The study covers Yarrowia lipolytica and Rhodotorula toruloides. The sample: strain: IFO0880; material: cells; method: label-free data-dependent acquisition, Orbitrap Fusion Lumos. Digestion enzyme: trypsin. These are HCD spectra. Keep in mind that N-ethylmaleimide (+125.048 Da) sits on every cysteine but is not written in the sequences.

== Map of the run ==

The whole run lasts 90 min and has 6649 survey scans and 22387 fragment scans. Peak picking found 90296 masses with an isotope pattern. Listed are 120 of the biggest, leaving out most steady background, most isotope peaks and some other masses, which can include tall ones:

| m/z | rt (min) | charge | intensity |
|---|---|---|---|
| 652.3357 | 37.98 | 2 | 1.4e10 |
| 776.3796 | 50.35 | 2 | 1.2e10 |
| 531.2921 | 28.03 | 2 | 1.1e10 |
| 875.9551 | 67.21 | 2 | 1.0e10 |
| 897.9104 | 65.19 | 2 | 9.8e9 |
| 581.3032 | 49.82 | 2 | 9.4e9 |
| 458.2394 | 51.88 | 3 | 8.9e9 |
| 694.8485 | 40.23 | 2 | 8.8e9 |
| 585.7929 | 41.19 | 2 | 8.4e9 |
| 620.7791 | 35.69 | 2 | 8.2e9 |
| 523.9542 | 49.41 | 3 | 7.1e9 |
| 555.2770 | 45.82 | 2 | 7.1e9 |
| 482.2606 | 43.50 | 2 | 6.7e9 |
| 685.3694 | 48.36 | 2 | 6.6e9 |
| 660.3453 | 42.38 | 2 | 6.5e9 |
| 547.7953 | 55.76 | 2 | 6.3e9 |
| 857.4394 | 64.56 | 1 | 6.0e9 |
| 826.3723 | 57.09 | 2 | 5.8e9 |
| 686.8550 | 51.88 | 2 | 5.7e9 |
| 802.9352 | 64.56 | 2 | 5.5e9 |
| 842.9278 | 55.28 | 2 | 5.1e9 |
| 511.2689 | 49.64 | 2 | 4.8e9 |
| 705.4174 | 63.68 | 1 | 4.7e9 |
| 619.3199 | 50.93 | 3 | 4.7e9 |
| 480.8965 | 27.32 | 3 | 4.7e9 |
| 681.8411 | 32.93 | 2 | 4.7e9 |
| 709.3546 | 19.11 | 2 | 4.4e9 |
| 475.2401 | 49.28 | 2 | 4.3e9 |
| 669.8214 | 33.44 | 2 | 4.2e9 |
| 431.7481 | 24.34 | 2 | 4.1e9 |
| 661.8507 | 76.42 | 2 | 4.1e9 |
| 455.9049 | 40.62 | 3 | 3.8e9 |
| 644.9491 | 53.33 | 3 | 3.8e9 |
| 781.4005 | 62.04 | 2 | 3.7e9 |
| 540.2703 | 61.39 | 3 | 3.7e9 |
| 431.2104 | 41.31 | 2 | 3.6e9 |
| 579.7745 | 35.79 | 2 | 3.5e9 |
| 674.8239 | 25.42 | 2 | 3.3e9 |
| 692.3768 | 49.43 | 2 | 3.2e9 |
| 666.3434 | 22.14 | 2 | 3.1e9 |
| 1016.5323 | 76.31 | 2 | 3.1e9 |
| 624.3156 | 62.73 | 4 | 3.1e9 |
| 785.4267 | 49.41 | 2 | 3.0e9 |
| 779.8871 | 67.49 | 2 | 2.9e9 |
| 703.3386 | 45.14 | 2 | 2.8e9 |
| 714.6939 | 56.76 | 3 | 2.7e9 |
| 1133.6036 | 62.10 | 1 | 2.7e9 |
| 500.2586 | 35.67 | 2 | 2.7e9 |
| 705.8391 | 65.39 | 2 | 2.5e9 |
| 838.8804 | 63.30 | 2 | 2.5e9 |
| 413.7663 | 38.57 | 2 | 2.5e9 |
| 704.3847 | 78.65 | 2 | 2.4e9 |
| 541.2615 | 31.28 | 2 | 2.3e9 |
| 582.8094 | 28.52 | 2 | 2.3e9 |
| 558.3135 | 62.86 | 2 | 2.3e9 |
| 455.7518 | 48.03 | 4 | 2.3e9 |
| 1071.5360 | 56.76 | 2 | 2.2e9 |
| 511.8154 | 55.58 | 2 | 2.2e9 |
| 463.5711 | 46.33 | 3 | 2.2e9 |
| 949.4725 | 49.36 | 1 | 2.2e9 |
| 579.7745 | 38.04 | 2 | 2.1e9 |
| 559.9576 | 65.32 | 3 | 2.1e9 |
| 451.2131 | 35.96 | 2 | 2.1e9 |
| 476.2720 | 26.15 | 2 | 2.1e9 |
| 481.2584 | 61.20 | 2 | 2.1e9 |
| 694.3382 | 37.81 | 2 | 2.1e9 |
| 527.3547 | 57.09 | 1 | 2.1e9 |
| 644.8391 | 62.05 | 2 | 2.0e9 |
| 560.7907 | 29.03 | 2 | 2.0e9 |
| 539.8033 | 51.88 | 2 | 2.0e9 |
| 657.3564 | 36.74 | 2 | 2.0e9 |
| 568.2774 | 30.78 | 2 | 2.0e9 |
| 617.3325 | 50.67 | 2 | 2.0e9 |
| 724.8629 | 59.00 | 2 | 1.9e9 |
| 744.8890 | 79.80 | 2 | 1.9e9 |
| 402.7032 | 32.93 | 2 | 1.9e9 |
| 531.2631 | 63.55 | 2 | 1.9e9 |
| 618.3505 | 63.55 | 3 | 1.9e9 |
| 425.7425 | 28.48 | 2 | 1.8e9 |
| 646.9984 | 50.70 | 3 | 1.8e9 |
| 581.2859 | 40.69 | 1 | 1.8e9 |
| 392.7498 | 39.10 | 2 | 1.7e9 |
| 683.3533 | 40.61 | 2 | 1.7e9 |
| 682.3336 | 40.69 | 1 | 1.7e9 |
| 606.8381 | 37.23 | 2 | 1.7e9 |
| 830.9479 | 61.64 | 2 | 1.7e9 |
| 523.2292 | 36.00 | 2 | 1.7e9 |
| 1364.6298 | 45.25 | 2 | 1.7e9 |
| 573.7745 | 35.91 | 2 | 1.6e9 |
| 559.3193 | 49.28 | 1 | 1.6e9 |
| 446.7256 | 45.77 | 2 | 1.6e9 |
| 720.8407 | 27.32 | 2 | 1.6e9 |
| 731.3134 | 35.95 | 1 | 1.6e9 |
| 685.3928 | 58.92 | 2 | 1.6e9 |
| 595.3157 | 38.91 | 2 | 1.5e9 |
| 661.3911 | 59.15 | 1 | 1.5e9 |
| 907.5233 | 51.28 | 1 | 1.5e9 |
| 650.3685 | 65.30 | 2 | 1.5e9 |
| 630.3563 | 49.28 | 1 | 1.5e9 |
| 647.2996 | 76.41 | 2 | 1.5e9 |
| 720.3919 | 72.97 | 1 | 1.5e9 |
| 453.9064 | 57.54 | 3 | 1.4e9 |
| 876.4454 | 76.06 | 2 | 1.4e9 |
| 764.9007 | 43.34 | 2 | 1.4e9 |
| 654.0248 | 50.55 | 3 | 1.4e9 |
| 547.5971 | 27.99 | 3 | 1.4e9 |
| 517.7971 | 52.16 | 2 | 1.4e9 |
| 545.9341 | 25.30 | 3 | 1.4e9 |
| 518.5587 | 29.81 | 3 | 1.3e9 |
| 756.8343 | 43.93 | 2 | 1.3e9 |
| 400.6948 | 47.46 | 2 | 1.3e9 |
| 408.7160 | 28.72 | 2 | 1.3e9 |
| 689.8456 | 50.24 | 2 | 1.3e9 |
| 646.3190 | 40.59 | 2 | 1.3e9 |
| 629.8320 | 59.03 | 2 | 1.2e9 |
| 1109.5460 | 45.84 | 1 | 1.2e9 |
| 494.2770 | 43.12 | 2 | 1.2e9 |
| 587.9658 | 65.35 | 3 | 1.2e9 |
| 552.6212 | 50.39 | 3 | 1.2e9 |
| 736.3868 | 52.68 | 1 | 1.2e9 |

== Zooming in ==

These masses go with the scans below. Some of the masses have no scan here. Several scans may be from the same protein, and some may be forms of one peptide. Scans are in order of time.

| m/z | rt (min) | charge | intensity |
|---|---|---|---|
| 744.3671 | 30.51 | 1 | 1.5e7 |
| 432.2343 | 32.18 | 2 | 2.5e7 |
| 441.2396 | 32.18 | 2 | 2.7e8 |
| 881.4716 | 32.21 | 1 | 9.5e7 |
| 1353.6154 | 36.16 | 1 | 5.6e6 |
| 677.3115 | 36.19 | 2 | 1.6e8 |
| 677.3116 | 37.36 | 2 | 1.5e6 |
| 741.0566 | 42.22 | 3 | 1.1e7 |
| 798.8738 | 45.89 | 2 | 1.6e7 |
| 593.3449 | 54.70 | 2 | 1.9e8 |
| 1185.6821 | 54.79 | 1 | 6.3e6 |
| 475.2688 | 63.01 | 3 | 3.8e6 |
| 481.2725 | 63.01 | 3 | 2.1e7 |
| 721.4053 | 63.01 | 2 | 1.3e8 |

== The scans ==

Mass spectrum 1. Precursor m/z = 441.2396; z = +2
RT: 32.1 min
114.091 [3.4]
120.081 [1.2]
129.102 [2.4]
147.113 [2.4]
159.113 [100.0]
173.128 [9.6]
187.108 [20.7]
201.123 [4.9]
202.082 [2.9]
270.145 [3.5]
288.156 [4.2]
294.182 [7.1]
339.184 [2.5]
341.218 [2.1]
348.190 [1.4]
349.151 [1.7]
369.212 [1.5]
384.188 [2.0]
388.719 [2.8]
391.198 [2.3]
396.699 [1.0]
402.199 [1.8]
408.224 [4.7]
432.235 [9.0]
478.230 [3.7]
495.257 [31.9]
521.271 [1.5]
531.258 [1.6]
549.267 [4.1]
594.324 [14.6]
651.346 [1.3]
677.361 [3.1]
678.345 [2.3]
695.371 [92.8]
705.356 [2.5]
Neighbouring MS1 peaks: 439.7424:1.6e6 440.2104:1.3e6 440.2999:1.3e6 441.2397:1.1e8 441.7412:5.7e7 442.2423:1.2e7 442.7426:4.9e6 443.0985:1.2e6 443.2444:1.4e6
Top hit: SVTVSNFK
P(correct): 99%
Protein: BY PROTMAP: gi|472586906|gb|EMS24405.1| survival factor 1 [Rhodosporidium toruloides NP11] gi|647394915|emb|CDR36150.1| RHTO0S01e15368g1_1 [Rhodosporidium toruloides] (FGENESH: predicted gene_1.706, A0A0K3C8N7)
Fragment assignments: 159.113 -> a2+; 695.371 -> y6+; 495.257 -> y4+; 187.108 -> b2+; 594.324 -> y5+; 173.128 -> int. VT-CO; 432.235 -> p-H2O++; 294.182 -> y2+; 201.123 -> int. VT; 408.224 -> y3+; 288.156 -> b3+; 478.230 -> y4-NH3+; 270.145 -> b3-H2O+; 677.361 -> y6-H2O+; 202.082 -> int. SN; 388.719 -> y7-H2O++; 339.184 -> y6-H2O++; 147.113 -> y1+; 129.102 -> y1-H2O+; 391.198 -> y3-NH3+; 678.345 -> y6-NH3+; 402.199 -> int. TVSN; 349.151 -> int. SNF; 369.212 -> b4-H2O+; 348.190 -> y6++; 120.081 -> imm. F

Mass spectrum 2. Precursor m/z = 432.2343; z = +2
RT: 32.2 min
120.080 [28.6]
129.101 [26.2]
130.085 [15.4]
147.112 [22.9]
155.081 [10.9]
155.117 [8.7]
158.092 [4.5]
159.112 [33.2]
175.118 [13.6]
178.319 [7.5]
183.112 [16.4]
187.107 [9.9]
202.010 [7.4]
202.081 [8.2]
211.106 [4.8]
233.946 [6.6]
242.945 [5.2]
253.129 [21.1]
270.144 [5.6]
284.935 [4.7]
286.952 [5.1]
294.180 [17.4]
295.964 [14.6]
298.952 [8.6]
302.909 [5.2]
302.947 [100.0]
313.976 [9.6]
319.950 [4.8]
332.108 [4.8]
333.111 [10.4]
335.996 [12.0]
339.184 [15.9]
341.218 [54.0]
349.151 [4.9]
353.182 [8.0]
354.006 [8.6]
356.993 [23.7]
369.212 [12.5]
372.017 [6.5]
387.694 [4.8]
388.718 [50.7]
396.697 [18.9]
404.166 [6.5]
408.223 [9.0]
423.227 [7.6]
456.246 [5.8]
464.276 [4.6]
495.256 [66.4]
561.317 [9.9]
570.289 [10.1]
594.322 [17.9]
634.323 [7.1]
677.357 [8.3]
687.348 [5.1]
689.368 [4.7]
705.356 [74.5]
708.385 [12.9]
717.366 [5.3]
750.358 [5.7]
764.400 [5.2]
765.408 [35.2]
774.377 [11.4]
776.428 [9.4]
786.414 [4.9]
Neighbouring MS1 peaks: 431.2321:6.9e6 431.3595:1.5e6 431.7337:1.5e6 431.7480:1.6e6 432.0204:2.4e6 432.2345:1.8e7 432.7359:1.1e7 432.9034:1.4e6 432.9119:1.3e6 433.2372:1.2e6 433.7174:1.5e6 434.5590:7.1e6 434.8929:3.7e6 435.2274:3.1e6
Against scan 1, the neutral mass is about 18.01 Da lighter. The peaks in common include that scan's b2+, y1+, y2+, y3+, y4+ and y5+. Shifted by that mass, divided by the ion's charge: scan 1's b3+ to 270.144, y6+ to 677.357, y6++ to 339.184.
Top hit: SVT(-h2o)VSNFK
P(correct): 90%
Protein: BY PROTMAP: gi|472586906|gb|EMS24405.1| survival factor 1 [Rhodosporidium toruloides NP11] gi|647394915|emb|CDR36150.1| RHTO0S01e15368g1_1 [Rhodosporidium toruloides] (FGENESH: predicted gene_1.706, A0A0K3C8N7)
Fragment assignments: 495.256 -> y4+; 341.218 -> a4+; 388.718 -> y7++; 159.112 -> a2+; 120.080 -> imm. F; 129.101 -> y1-H2O+; 147.112 -> y1+; 594.322 -> y5+; 294.180 -> y2+; 339.184 -> y6++; 130.085 -> y1-NH3+; 369.212 -> b4+; 570.289 -> b6+; 187.107 -> b2+; 776.428 -> y7+; 408.223 -> y3+; 677.357 -> y6+; 423.227 -> p-H2O++; 456.246 -> b5+; 270.144 -> b3+; 349.151 -> int. SNF

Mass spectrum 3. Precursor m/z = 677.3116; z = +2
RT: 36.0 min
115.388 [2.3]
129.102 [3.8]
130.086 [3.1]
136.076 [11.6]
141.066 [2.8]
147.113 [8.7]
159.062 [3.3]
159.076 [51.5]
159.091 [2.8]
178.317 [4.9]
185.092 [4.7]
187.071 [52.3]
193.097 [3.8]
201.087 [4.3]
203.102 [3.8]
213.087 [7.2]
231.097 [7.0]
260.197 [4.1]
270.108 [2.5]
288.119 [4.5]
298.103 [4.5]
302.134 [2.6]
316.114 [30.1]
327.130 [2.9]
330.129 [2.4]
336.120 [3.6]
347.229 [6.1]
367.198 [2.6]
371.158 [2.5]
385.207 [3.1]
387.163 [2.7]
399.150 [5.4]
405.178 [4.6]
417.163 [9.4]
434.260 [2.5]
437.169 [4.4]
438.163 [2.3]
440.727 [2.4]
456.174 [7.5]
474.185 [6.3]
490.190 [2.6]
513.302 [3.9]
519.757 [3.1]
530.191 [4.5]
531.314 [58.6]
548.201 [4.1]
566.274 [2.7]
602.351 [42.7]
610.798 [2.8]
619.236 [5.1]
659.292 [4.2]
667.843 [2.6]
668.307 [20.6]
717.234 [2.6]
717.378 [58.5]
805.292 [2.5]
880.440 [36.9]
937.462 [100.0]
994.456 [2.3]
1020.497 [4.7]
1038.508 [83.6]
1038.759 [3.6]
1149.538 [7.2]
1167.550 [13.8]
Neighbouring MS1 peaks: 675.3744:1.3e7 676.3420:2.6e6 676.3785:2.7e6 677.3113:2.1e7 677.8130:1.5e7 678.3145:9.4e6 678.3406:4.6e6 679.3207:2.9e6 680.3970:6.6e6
Top hit: DAETGYDAPSSLK
P(correct): 99%
Protein: BY PROTMAP: gi|472586906|gb|EMS24405.1| survival factor 1 [Rhodosporidium toruloides NP11] gi|647394915|emb|CDR36150.1| RHTO0S01e15368g1_1 [Rhodosporidium toruloides] (FGENESH: predicted gene_1.706, A0A0K3C8N7)
Fragment assignments: 937.462 -> y9+; 1038.508 -> y10+; 531.314 -> y5+; 717.378 -> y7+; 187.071 -> b2+; 159.076 -> a2+; 602.351 -> y6+; 880.440 -> y8+; 316.114 -> b3+; 668.307 -> p-H2O++; 1167.550 -> y11+; 136.076 -> imm. Y; 417.163 -> b4+; 147.113 -> y1+; 456.174 -> b5-H2O+; 213.087 -> int. ET-H2O; 1149.538 -> y11-H2O+; 231.097 -> int. ET; 474.185 -> b5+; 347.229 -> y3+; 399.150 -> b4-H2O+; 619.236 -> b6-H2O+; 185.092 -> int. PS; 1020.497 -> y10-H2O+; 298.103 -> b3-H2O+; 288.119 -> a3+; 437.169 -> int. TGYD; 201.087 -> int. AE; 260.197 -> y2+; 513.302 -> y5-H2O+; 129.102 -> y1-H2O+; 203.102 -> int. ET-CO; 336.120 -> int. GYD; 130.086 -> y1-NH3+; 519.757 -> y10++; 385.207 -> int. PSSL; 610.798 -> y12-H2O++; 302.134 -> int. AET; 371.158 -> int. DAPS; 434.260 -> y4+; 805.292 -> b8-H2O+; 440.727 -> y8++

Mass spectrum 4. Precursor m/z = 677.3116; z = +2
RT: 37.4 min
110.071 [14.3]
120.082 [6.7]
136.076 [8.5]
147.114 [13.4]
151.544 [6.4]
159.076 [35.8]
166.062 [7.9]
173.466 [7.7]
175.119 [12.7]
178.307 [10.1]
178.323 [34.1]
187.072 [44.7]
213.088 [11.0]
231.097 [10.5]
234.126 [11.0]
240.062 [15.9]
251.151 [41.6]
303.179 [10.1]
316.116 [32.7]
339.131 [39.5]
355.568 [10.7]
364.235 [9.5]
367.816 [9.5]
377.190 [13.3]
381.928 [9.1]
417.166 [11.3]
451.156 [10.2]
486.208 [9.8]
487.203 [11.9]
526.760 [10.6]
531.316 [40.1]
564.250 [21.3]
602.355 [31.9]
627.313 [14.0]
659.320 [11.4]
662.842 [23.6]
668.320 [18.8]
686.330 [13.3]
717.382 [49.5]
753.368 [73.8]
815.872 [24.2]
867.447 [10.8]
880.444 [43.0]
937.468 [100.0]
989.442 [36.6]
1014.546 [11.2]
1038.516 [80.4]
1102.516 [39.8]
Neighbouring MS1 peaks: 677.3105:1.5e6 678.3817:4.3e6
Same precursor as scan 3. Shared peaks include scan 3's b4+, y1+, y5+, y6+, y7+, y8+, y9+ and y10+.
Top hit: DAETGYDAPSSLK
P(correct): 99%
Protein: BY PROTMAP: gi|472586906|gb|EMS24405.1| survival factor 1 [Rhodosporidium toruloides NP11] gi|647394915|emb|CDR36150.1| RHTO0S01e15368g1_1 [Rhodosporidium toruloides] (FGENESH: predicted gene_1.706, A0A0K3C8N7)
Fragment assignments: 937.468 -> y9+; 1038.516 -> y10+; 717.382 -> y7+; 187.072 -> b2+; 880.444 -> y8+; 531.316 -> y5+; 159.076 -> a2+; 316.116 -> b3+; 602.355 -> y6+; 147.114 -> y1+; 417.166 -> b4+; 213.088 -> int. ET-H2O; 231.097 -> int. ET; 136.076 -> imm. Y

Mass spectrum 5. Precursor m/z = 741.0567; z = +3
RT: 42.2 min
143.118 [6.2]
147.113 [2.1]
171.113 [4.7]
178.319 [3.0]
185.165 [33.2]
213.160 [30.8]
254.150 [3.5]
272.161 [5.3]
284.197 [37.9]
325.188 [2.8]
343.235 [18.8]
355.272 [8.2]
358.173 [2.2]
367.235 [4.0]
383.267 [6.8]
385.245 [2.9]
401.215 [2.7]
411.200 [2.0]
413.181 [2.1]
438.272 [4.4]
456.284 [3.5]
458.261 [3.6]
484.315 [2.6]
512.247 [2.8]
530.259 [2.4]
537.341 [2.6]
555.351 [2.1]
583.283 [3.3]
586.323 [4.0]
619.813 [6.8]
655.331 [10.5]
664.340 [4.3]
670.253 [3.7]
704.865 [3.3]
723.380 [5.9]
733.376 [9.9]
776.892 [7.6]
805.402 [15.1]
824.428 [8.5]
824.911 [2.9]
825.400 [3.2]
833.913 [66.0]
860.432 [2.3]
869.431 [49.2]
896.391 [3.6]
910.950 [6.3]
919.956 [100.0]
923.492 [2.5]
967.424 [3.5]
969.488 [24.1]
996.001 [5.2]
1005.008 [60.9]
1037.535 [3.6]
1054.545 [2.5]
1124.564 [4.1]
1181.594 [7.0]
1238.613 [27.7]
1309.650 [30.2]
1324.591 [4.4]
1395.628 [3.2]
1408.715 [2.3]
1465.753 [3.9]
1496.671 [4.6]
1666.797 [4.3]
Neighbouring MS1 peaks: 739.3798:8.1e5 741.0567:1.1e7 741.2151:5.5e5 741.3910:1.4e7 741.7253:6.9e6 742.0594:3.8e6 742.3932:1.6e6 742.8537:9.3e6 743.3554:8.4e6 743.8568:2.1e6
Top hit: LVAVTAGGSGVAGGSNVTHQDPVK
P(correct): 99%
Protein: BY PROTMAP: gi|472586906|gb|EMS24405.1| survival factor 1 [Rhodosporidium toruloides NP11] gi|647394915|emb|CDR36150.1| RHTO0S01e15368g1_1 [Rhodosporidium toruloides] (FGENESH: predicted gene_1.706, A0A0K3C8N7)
Fragment assignments: 919.956 -> y20++; 833.913 -> y18++; 1005.008 -> y22++; 869.431 -> y19++; 284.197 -> b3+; 185.165 -> a2+; 213.160 -> b2+; 1309.650 -> y13+; 1238.613 -> y12+; 969.488 -> y21++; 343.235 -> y3+; 805.402 -> y17++; 655.331 -> y13++; 733.376 -> y15++; 824.428 -> y7+; 355.272 -> a4+; 776.892 -> y16++; 1181.594 -> y11+; 619.813 -> y12++; 383.267 -> b4+; 910.950 -> y20-H2O++; 143.118 -> int. VA-CO; 723.380 -> y6+; 272.161 -> int. AVT; 996.001 -> y22-H2O++; 171.113 -> int. VA; 1124.564 -> y10+; 586.323 -> y5+; 1465.753 -> y15+; 458.261 -> y4+; 1037.535 -> y9+; 254.150 -> int. AVT-H2O; 704.865 -> y14++; 825.400 -> y18-NH3++; 824.911 -> y18-H2O++; 537.341 -> b6-H2O+; 484.315 -> b5+; 1054.545 -> y23++; 923.492 -> y8+; 1408.715 -> y14+; 860.432 -> y19-H2O++; 358.173 -> int. GSNV; 147.113 -> y1+; 555.351 -> b6+

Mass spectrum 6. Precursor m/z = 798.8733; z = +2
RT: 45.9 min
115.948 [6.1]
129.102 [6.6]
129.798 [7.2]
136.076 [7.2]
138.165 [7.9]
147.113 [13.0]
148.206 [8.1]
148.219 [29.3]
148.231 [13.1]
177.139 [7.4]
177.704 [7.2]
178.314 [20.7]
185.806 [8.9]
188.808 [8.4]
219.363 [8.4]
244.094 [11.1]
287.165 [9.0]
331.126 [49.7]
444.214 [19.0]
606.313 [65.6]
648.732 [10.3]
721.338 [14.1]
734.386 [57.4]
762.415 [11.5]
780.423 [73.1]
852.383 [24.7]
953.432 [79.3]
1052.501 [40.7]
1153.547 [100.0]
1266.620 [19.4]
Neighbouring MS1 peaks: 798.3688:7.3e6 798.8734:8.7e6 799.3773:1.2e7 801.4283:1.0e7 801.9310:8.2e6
Top hit: SDQITVTMDPTSSSK
P(correct): 99%
Protein: BY PROTMAP: gi|472586906|gb|EMS24405.1| survival factor 1 [Rhodosporidium toruloides NP11] gi|647394915|emb|CDR36150.1| RHTO0S01e15368g1_1 [Rhodosporidium toruloides] (FGENESH: predicted gene_1.706, A0A0K3C8N7)
Fragment assignments: 1153.547 -> y11+; 953.432 -> y9+; 606.313 -> y6+; 331.126 -> b3+; 1052.501 -> y10+; 852.383 -> y8+; 1266.620 -> y12+; 444.214 -> b4+; 721.338 -> y7+; 147.113 -> y1+; 244.094 -> int. DQ; 129.102 -> y1-H2O+

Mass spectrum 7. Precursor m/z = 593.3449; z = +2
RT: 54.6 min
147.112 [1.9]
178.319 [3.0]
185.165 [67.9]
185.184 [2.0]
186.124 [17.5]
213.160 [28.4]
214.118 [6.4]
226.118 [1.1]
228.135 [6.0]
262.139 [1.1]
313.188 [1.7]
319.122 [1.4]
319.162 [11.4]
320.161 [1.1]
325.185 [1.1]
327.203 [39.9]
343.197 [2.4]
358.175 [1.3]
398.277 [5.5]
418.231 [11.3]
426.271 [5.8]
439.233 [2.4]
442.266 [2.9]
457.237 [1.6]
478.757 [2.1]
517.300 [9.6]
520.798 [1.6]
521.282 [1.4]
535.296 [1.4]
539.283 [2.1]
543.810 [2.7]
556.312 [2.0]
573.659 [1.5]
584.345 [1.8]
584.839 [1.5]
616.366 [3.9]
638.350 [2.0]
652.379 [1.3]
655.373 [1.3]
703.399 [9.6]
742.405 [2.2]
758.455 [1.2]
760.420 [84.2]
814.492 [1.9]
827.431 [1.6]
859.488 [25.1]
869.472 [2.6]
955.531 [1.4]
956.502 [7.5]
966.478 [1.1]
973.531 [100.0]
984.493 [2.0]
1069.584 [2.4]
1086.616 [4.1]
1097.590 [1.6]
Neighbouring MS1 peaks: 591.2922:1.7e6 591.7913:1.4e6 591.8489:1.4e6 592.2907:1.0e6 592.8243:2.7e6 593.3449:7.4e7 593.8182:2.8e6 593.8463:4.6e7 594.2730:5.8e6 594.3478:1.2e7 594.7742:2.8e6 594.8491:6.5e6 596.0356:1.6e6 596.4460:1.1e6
Top hit: VINVGSVVVGDK
P(correct): 99%
Protein: BY PROTMAP: gi|472586906|gb|EMS24405.1| survival factor 1 [Rhodosporidium toruloides NP11] gi|647394915|emb|CDR36150.1| RHTO0S01e15368g1_1 [Rhodosporidium toruloides] (FGENESH: predicted gene_1.706, A0A0K3C8N7)
Fragment assignments: 973.531 -> y10+; 760.420 -> y8+; 185.165 -> a2+; 327.203 -> b3+; 213.160 -> b2+; 859.488 -> y9+; 186.124 -> int. NV-CO; 319.162 -> y3+; 418.231 -> y4+; 517.300 -> y5+; 703.399 -> y7+; 956.502 -> y10-NH3+; 214.118 -> int. NV; 228.135 -> int. IN; 426.271 -> b4+; 398.277 -> a4+; 1086.616 -> y11+; 616.366 -> y6+; 543.810 -> y11++; 343.197 -> y7-H2O++; 1069.584 -> y11-NH3+; 742.405 -> y8-H2O+; 478.757 -> y10-NH3++; 147.112 -> y1+; 584.345 -> p-H2O++; 584.839 -> p-NH3++; 535.296 -> y11-NH3++; 358.175 -> int. NVGS; 262.139 -> y2+

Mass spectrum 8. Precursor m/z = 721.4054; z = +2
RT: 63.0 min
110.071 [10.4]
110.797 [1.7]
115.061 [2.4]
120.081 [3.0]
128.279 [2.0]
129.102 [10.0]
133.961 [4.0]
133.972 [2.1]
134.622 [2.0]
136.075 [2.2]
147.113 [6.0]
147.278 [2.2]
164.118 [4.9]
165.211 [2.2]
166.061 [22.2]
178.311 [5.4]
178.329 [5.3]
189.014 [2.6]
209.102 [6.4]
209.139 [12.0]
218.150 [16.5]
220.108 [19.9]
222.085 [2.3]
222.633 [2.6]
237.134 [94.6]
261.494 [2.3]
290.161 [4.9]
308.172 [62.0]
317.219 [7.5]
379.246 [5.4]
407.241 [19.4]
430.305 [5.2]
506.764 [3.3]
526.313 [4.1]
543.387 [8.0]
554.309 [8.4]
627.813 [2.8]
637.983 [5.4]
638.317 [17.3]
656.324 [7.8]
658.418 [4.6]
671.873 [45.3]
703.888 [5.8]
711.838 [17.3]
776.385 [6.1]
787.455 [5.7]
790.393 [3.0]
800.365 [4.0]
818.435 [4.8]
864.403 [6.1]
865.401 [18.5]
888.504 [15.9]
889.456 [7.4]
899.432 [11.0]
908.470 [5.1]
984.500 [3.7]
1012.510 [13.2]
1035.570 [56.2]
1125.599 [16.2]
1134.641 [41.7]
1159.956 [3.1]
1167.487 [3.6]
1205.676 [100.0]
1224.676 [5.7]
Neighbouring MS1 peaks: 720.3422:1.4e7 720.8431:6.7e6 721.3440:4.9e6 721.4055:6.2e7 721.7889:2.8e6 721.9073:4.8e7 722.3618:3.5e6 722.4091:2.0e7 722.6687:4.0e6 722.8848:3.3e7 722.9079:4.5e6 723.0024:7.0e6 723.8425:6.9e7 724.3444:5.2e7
Top hit: VHAVFTEDLLVAK
P(correct): 99%
Protein: BY PROTMAP: gi|472586906|gb|EMS24405.1| survival factor 1 [Rhodosporidium toruloides NP11] gi|647394915|emb|CDR36150.1| RHTO0S01e15368g1_1 [Rhodosporidium toruloides] (FGENESH: predicted gene_1.706, A0A0K3C8N7)
Fragment assignments: 1205.676 -> y11+; 237.134 -> b2+; 308.172 -> b3+; 1035.570 -> y9+; 671.873 -> y12++; 1134.641 -> y10+; 407.241 -> b4+; 218.150 -> y2+; 1125.599 -> b10+; 888.504 -> y8+; 1012.510 -> b9+; 209.139 -> a2+; 899.432 -> b8+; 110.071 -> imm. H; 129.102 -> y1-H2O+; 554.309 -> b5+; 543.387 -> y5+; 317.219 -> y3+; 209.102 -> int. HA; 147.113 -> y1+; 1224.676 -> b11+; 787.455 -> y7+; 379.246 -> a4+; 430.305 -> y4+; 290.161 -> b3-H2O+; 658.418 -> y6+; 526.313 -> a5+; 506.764 -> b9++; 120.081 -> imm. F

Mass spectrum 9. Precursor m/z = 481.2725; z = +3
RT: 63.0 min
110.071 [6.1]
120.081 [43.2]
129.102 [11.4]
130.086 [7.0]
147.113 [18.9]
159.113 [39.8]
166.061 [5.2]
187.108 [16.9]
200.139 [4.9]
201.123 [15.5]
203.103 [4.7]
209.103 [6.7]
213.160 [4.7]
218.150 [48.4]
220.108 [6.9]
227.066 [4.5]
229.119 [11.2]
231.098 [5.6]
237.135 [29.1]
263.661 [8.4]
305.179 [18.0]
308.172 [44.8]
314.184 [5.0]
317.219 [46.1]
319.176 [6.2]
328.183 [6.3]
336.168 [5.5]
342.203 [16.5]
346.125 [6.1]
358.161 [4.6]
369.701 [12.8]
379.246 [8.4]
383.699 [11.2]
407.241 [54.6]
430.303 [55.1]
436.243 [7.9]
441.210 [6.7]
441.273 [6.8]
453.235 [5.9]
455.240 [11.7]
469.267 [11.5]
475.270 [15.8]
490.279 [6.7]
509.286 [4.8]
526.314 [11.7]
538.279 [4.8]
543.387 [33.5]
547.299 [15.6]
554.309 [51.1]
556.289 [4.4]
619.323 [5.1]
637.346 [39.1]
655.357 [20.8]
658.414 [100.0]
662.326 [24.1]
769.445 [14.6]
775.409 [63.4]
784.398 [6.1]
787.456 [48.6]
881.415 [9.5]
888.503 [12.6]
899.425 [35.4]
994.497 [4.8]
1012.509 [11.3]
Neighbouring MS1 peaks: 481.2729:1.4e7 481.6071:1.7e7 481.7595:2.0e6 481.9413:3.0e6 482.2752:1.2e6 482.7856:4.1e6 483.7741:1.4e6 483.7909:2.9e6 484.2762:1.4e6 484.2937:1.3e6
Same neutral mass as scan 8, in a different charge state and at about the same time. Recurring here: scan 8's y1+, y2+, y3+, y4+, y5+, y6+, y7+ and y8+.
Top hit: VHAVFTEDLLVAK
P(correct): 99%
Protein: BY PROTMAP: gi|472586906|gb|EMS24405.1| survival factor 1 [Rhodosporidium toruloides NP11] gi|647394915|emb|CDR36150.1| RHTO0S01e15368g1_1 [Rhodosporidium toruloides] (FGENESH: predicted gene_1.706, A0A0K3C8N7)
Fragment assignments: 658.414 -> y6+; 430.303 -> y4+; 407.241 -> b4+; 554.309 -> b5+; 787.456 -> y7+; 218.150 -> y2+; 317.219 -> y3+; 308.172 -> b3+; 120.081 -> imm. F; 159.113 -> y3++; 637.346 -> b6-H2O+; 899.425 -> b8+; 543.387 -> y5+; 237.135 -> b2+; 655.357 -> b6+; 147.113 -> y1+; 342.203 -> int. DLL; 475.270 -> p-H2O+++; 201.123 -> y2-NH3+; 769.445 -> y7-H2O+; 888.503 -> y8+; 455.240 -> int. HAVF; 526.314 -> a5+; 129.102 -> y1-H2O+; 1012.509 -> b9+; 383.699 -> b7-H2O++; 229.119 -> int. DL; 881.415 -> b8-H2O+; 379.246 -> a4+; 436.243 -> y8-NH3++; 130.086 -> y1-NH3+; 441.273 -> int. DLLV; 441.210 -> b8-H2O++; 209.103 -> int. HA; 328.183 -> b6++; 319.176 -> b6-H2O++; 110.071 -> imm. H; 784.398 -> b7+; 346.125 -> int. TED; 231.098 -> int. TE; 200.139 -> y2-H2O+; 994.497 -> b9-H2O+; 509.286 -> y9-H2O++; 203.103 -> int. TE-CO; 213.160 -> int. LV; 358.161 -> int. EDL

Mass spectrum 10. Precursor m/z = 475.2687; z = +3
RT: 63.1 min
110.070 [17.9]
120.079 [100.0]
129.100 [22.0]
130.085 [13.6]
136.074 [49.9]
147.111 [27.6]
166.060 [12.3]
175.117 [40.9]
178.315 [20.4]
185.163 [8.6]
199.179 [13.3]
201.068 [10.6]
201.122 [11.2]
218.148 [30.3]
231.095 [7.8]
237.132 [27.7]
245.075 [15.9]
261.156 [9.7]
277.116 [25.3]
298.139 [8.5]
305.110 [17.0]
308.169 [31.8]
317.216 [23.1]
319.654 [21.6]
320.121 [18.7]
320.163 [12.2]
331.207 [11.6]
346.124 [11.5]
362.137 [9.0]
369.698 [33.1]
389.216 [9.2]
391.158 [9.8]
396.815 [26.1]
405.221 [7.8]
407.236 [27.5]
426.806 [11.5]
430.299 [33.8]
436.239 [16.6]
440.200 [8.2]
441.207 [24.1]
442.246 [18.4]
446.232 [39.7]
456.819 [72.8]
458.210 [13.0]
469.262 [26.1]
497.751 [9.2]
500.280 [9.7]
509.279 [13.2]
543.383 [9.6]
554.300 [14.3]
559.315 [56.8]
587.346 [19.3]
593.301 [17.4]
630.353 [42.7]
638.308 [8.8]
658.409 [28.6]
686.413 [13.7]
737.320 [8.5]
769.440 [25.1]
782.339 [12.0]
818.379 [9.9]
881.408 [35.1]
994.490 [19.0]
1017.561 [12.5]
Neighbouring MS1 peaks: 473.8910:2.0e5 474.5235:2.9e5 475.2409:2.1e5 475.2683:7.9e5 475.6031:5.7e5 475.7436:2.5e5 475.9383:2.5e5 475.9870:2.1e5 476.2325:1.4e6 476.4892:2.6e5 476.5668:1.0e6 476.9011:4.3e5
Top hit: VHAVFTE(-h2o)DLLVAK
P(correct): 45%
Close rivals: VHAVFT(-h2o)EDLLVAK - 40%
The doubt is over which residue is modified.
Protein: BY PROTMAP: gi|472586906|gb|EMS24405.1| survival factor 1 [Rhodosporidium toruloides NP11] gi|647394915|emb|CDR36150.1| RHTO0S01e15368g1_1 [Rhodosporidium toruloides] (FGENESH: predicted gene_1.706, A0A0K3C8N7)
Fragment assignments for the leading candidate: 120.079 -> imm. F; 881.408 -> b8+; 430.299 -> y4+; 308.169 -> b3+; 218.148 -> y2+; 658.409 -> y6+; 237.132 -> b2+; 147.111 -> y1+; 407.236 -> b4+; 469.262 -> p-H2O+++; 769.440 -> y7+; 441.207 -> b8++; 317.216 -> y3+; 129.100 -> y1-H2O+; 994.490 -> b9+; 442.246 -> y12+++; 110.070 -> imm. H; 554.300 -> b5+; 130.085 -> y1-NH3+; 509.279 -> y9++; 1017.561 -> y9+; 201.122 -> y2-NH3+; 500.280 -> y9-H2O++; 543.383 -> y5+; 497.751 -> b9++

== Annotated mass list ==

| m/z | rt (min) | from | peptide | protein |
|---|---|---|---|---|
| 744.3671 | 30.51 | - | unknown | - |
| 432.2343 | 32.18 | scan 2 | SVT(-h2o)VSNFK | BY PROTMAP: gi|472586906|gb|EMS24405.1| survival factor 1 [Rhodosporidium toruloides NP11] gi|647394915|emb|CDR36150.1| RHTO0S01e15368g1_1 [Rhodosporidium toruloides] (A0A0K3C8N7) |
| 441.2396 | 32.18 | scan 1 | SVTVSNFK | BY PROTMAP: gi|472586906|gb|EMS24405.1| survival factor 1 [Rhodosporidium toruloides NP11] gi|647394915|emb|CDR36150.1| RHTO0S01e15368g1_1 [Rhodosporidium toruloides] (A0A0K3C8N7) |
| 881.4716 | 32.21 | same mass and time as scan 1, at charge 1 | SVTVSNFK | BY PROTMAP: gi|472586906|gb|EMS24405.1| survival factor 1 [Rhodosporidium toruloides NP11] gi|647394915|emb|CDR36150.1| RHTO0S01e15368g1_1 [Rhodosporidium toruloides] (A0A0K3C8N7) |
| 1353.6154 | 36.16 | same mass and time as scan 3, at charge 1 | DAETGYDAPSSLK | BY PROTMAP: gi|472586906|gb|EMS24405.1| survival factor 1 [Rhodosporidium toruloides NP11] gi|647394915|emb|CDR36150.1| RHTO0S01e15368g1_1 [Rhodosporidium toruloides] (A0A0K3C8N7) |
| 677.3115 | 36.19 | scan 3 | DAETGYDAPSSLK | BY PROTMAP: gi|472586906|gb|EMS24405.1| survival factor 1 [Rhodosporidium toruloides NP11] gi|647394915|emb|CDR36150.1| RHTO0S01e15368g1_1 [Rhodosporidium toruloides] (A0A0K3C8N7) |
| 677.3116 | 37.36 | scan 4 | DAETGYDAPSSLK | BY PROTMAP: gi|472586906|gb|EMS24405.1| survival factor 1 [Rhodosporidium toruloides NP11] gi|647394915|emb|CDR36150.1| RHTO0S01e15368g1_1 [Rhodosporidium toruloides] (A0A0K3C8N7) |
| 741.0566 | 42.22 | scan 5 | LVAVTAGGSGVAGGSNVTHQDPVK | BY PROTMAP: gi|472586906|gb|EMS24405.1| survival factor 1 [Rhodosporidium toruloides NP11] gi|647394915|emb|CDR36150.1| RHTO0S01e15368g1_1 [Rhodosporidium toruloides] (A0A0K3C8N7) |
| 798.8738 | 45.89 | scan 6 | SDQITVTMDPTSSSK | BY PROTMAP: gi|472586906|gb|EMS24405.1| survival factor 1 [Rhodosporidium toruloides NP11] gi|647394915|emb|CDR36150.1| RHTO0S01e15368g1_1 [Rhodosporidium toruloides] (A0A0K3C8N7) |
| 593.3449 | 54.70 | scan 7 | VINVGSVVVGDK | BY PROTMAP: gi|472586906|gb|EMS24405.1| survival factor 1 [Rhodosporidium toruloides NP11] gi|647394915|emb|CDR36150.1| RHTO0S01e15368g1_1 [Rhodosporidium toruloides] (A0A0K3C8N7) |
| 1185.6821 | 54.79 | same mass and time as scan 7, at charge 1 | VINVGSVVVGDK | BY PROTMAP: gi|472586906|gb|EMS24405.1| survival factor 1 [Rhodosporidium toruloides NP11] gi|647394915|emb|CDR36150.1| RHTO0S01e15368g1_1 [Rhodosporidium toruloides] (A0A0K3C8N7) |
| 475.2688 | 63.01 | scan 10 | VHAVFTE(-h2o)DLLVAK (site uncertain) | BY PROTMAP: gi|472586906|gb|EMS24405.1| survival factor 1 [Rhodosporidium toruloides NP11] gi|647394915|emb|CDR36150.1| RHTO0S01e15368g1_1 [Rhodosporidium toruloides] (A0A0K3C8N7) |
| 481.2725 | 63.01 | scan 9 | VHAVFTEDLLVAK | BY PROTMAP: gi|472586906|gb|EMS24405.1| survival factor 1 [Rhodosporidium toruloides NP11] gi|647394915|emb|CDR36150.1| RHTO0S01e15368g1_1 [Rhodosporidium toruloides] (A0A0K3C8N7) |
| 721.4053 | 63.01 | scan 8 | VHAVFTEDLLVAK | BY PROTMAP: gi|472586906|gb|EMS24405.1| survival factor 1 [Rhodosporidium toruloides NP11] gi|647394915|emb|CDR36150.1| RHTO0S01e15368g1_1 [Rhodosporidium toruloides] (A0A0K3C8N7) |

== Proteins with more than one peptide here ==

- Scans 1, 2, 3, 4, 5, 6, 7, 8, 9 and 10: 6 peptides of BY PROTMAP: gi|472586906|gb|EMS24405.1| survival factor 1 [Rhodosporidium toruloides NP11] gi|647394915|emb|CDR36150.1| RHTO0S01e15368g1_1 [Rhodosporidium toruloides] (FGENESH: predicted gene_1.706, A0A0K3C8N7). These scans cover residues 96-103, 113-127, 267-315 and 340-352 of its 424 residues.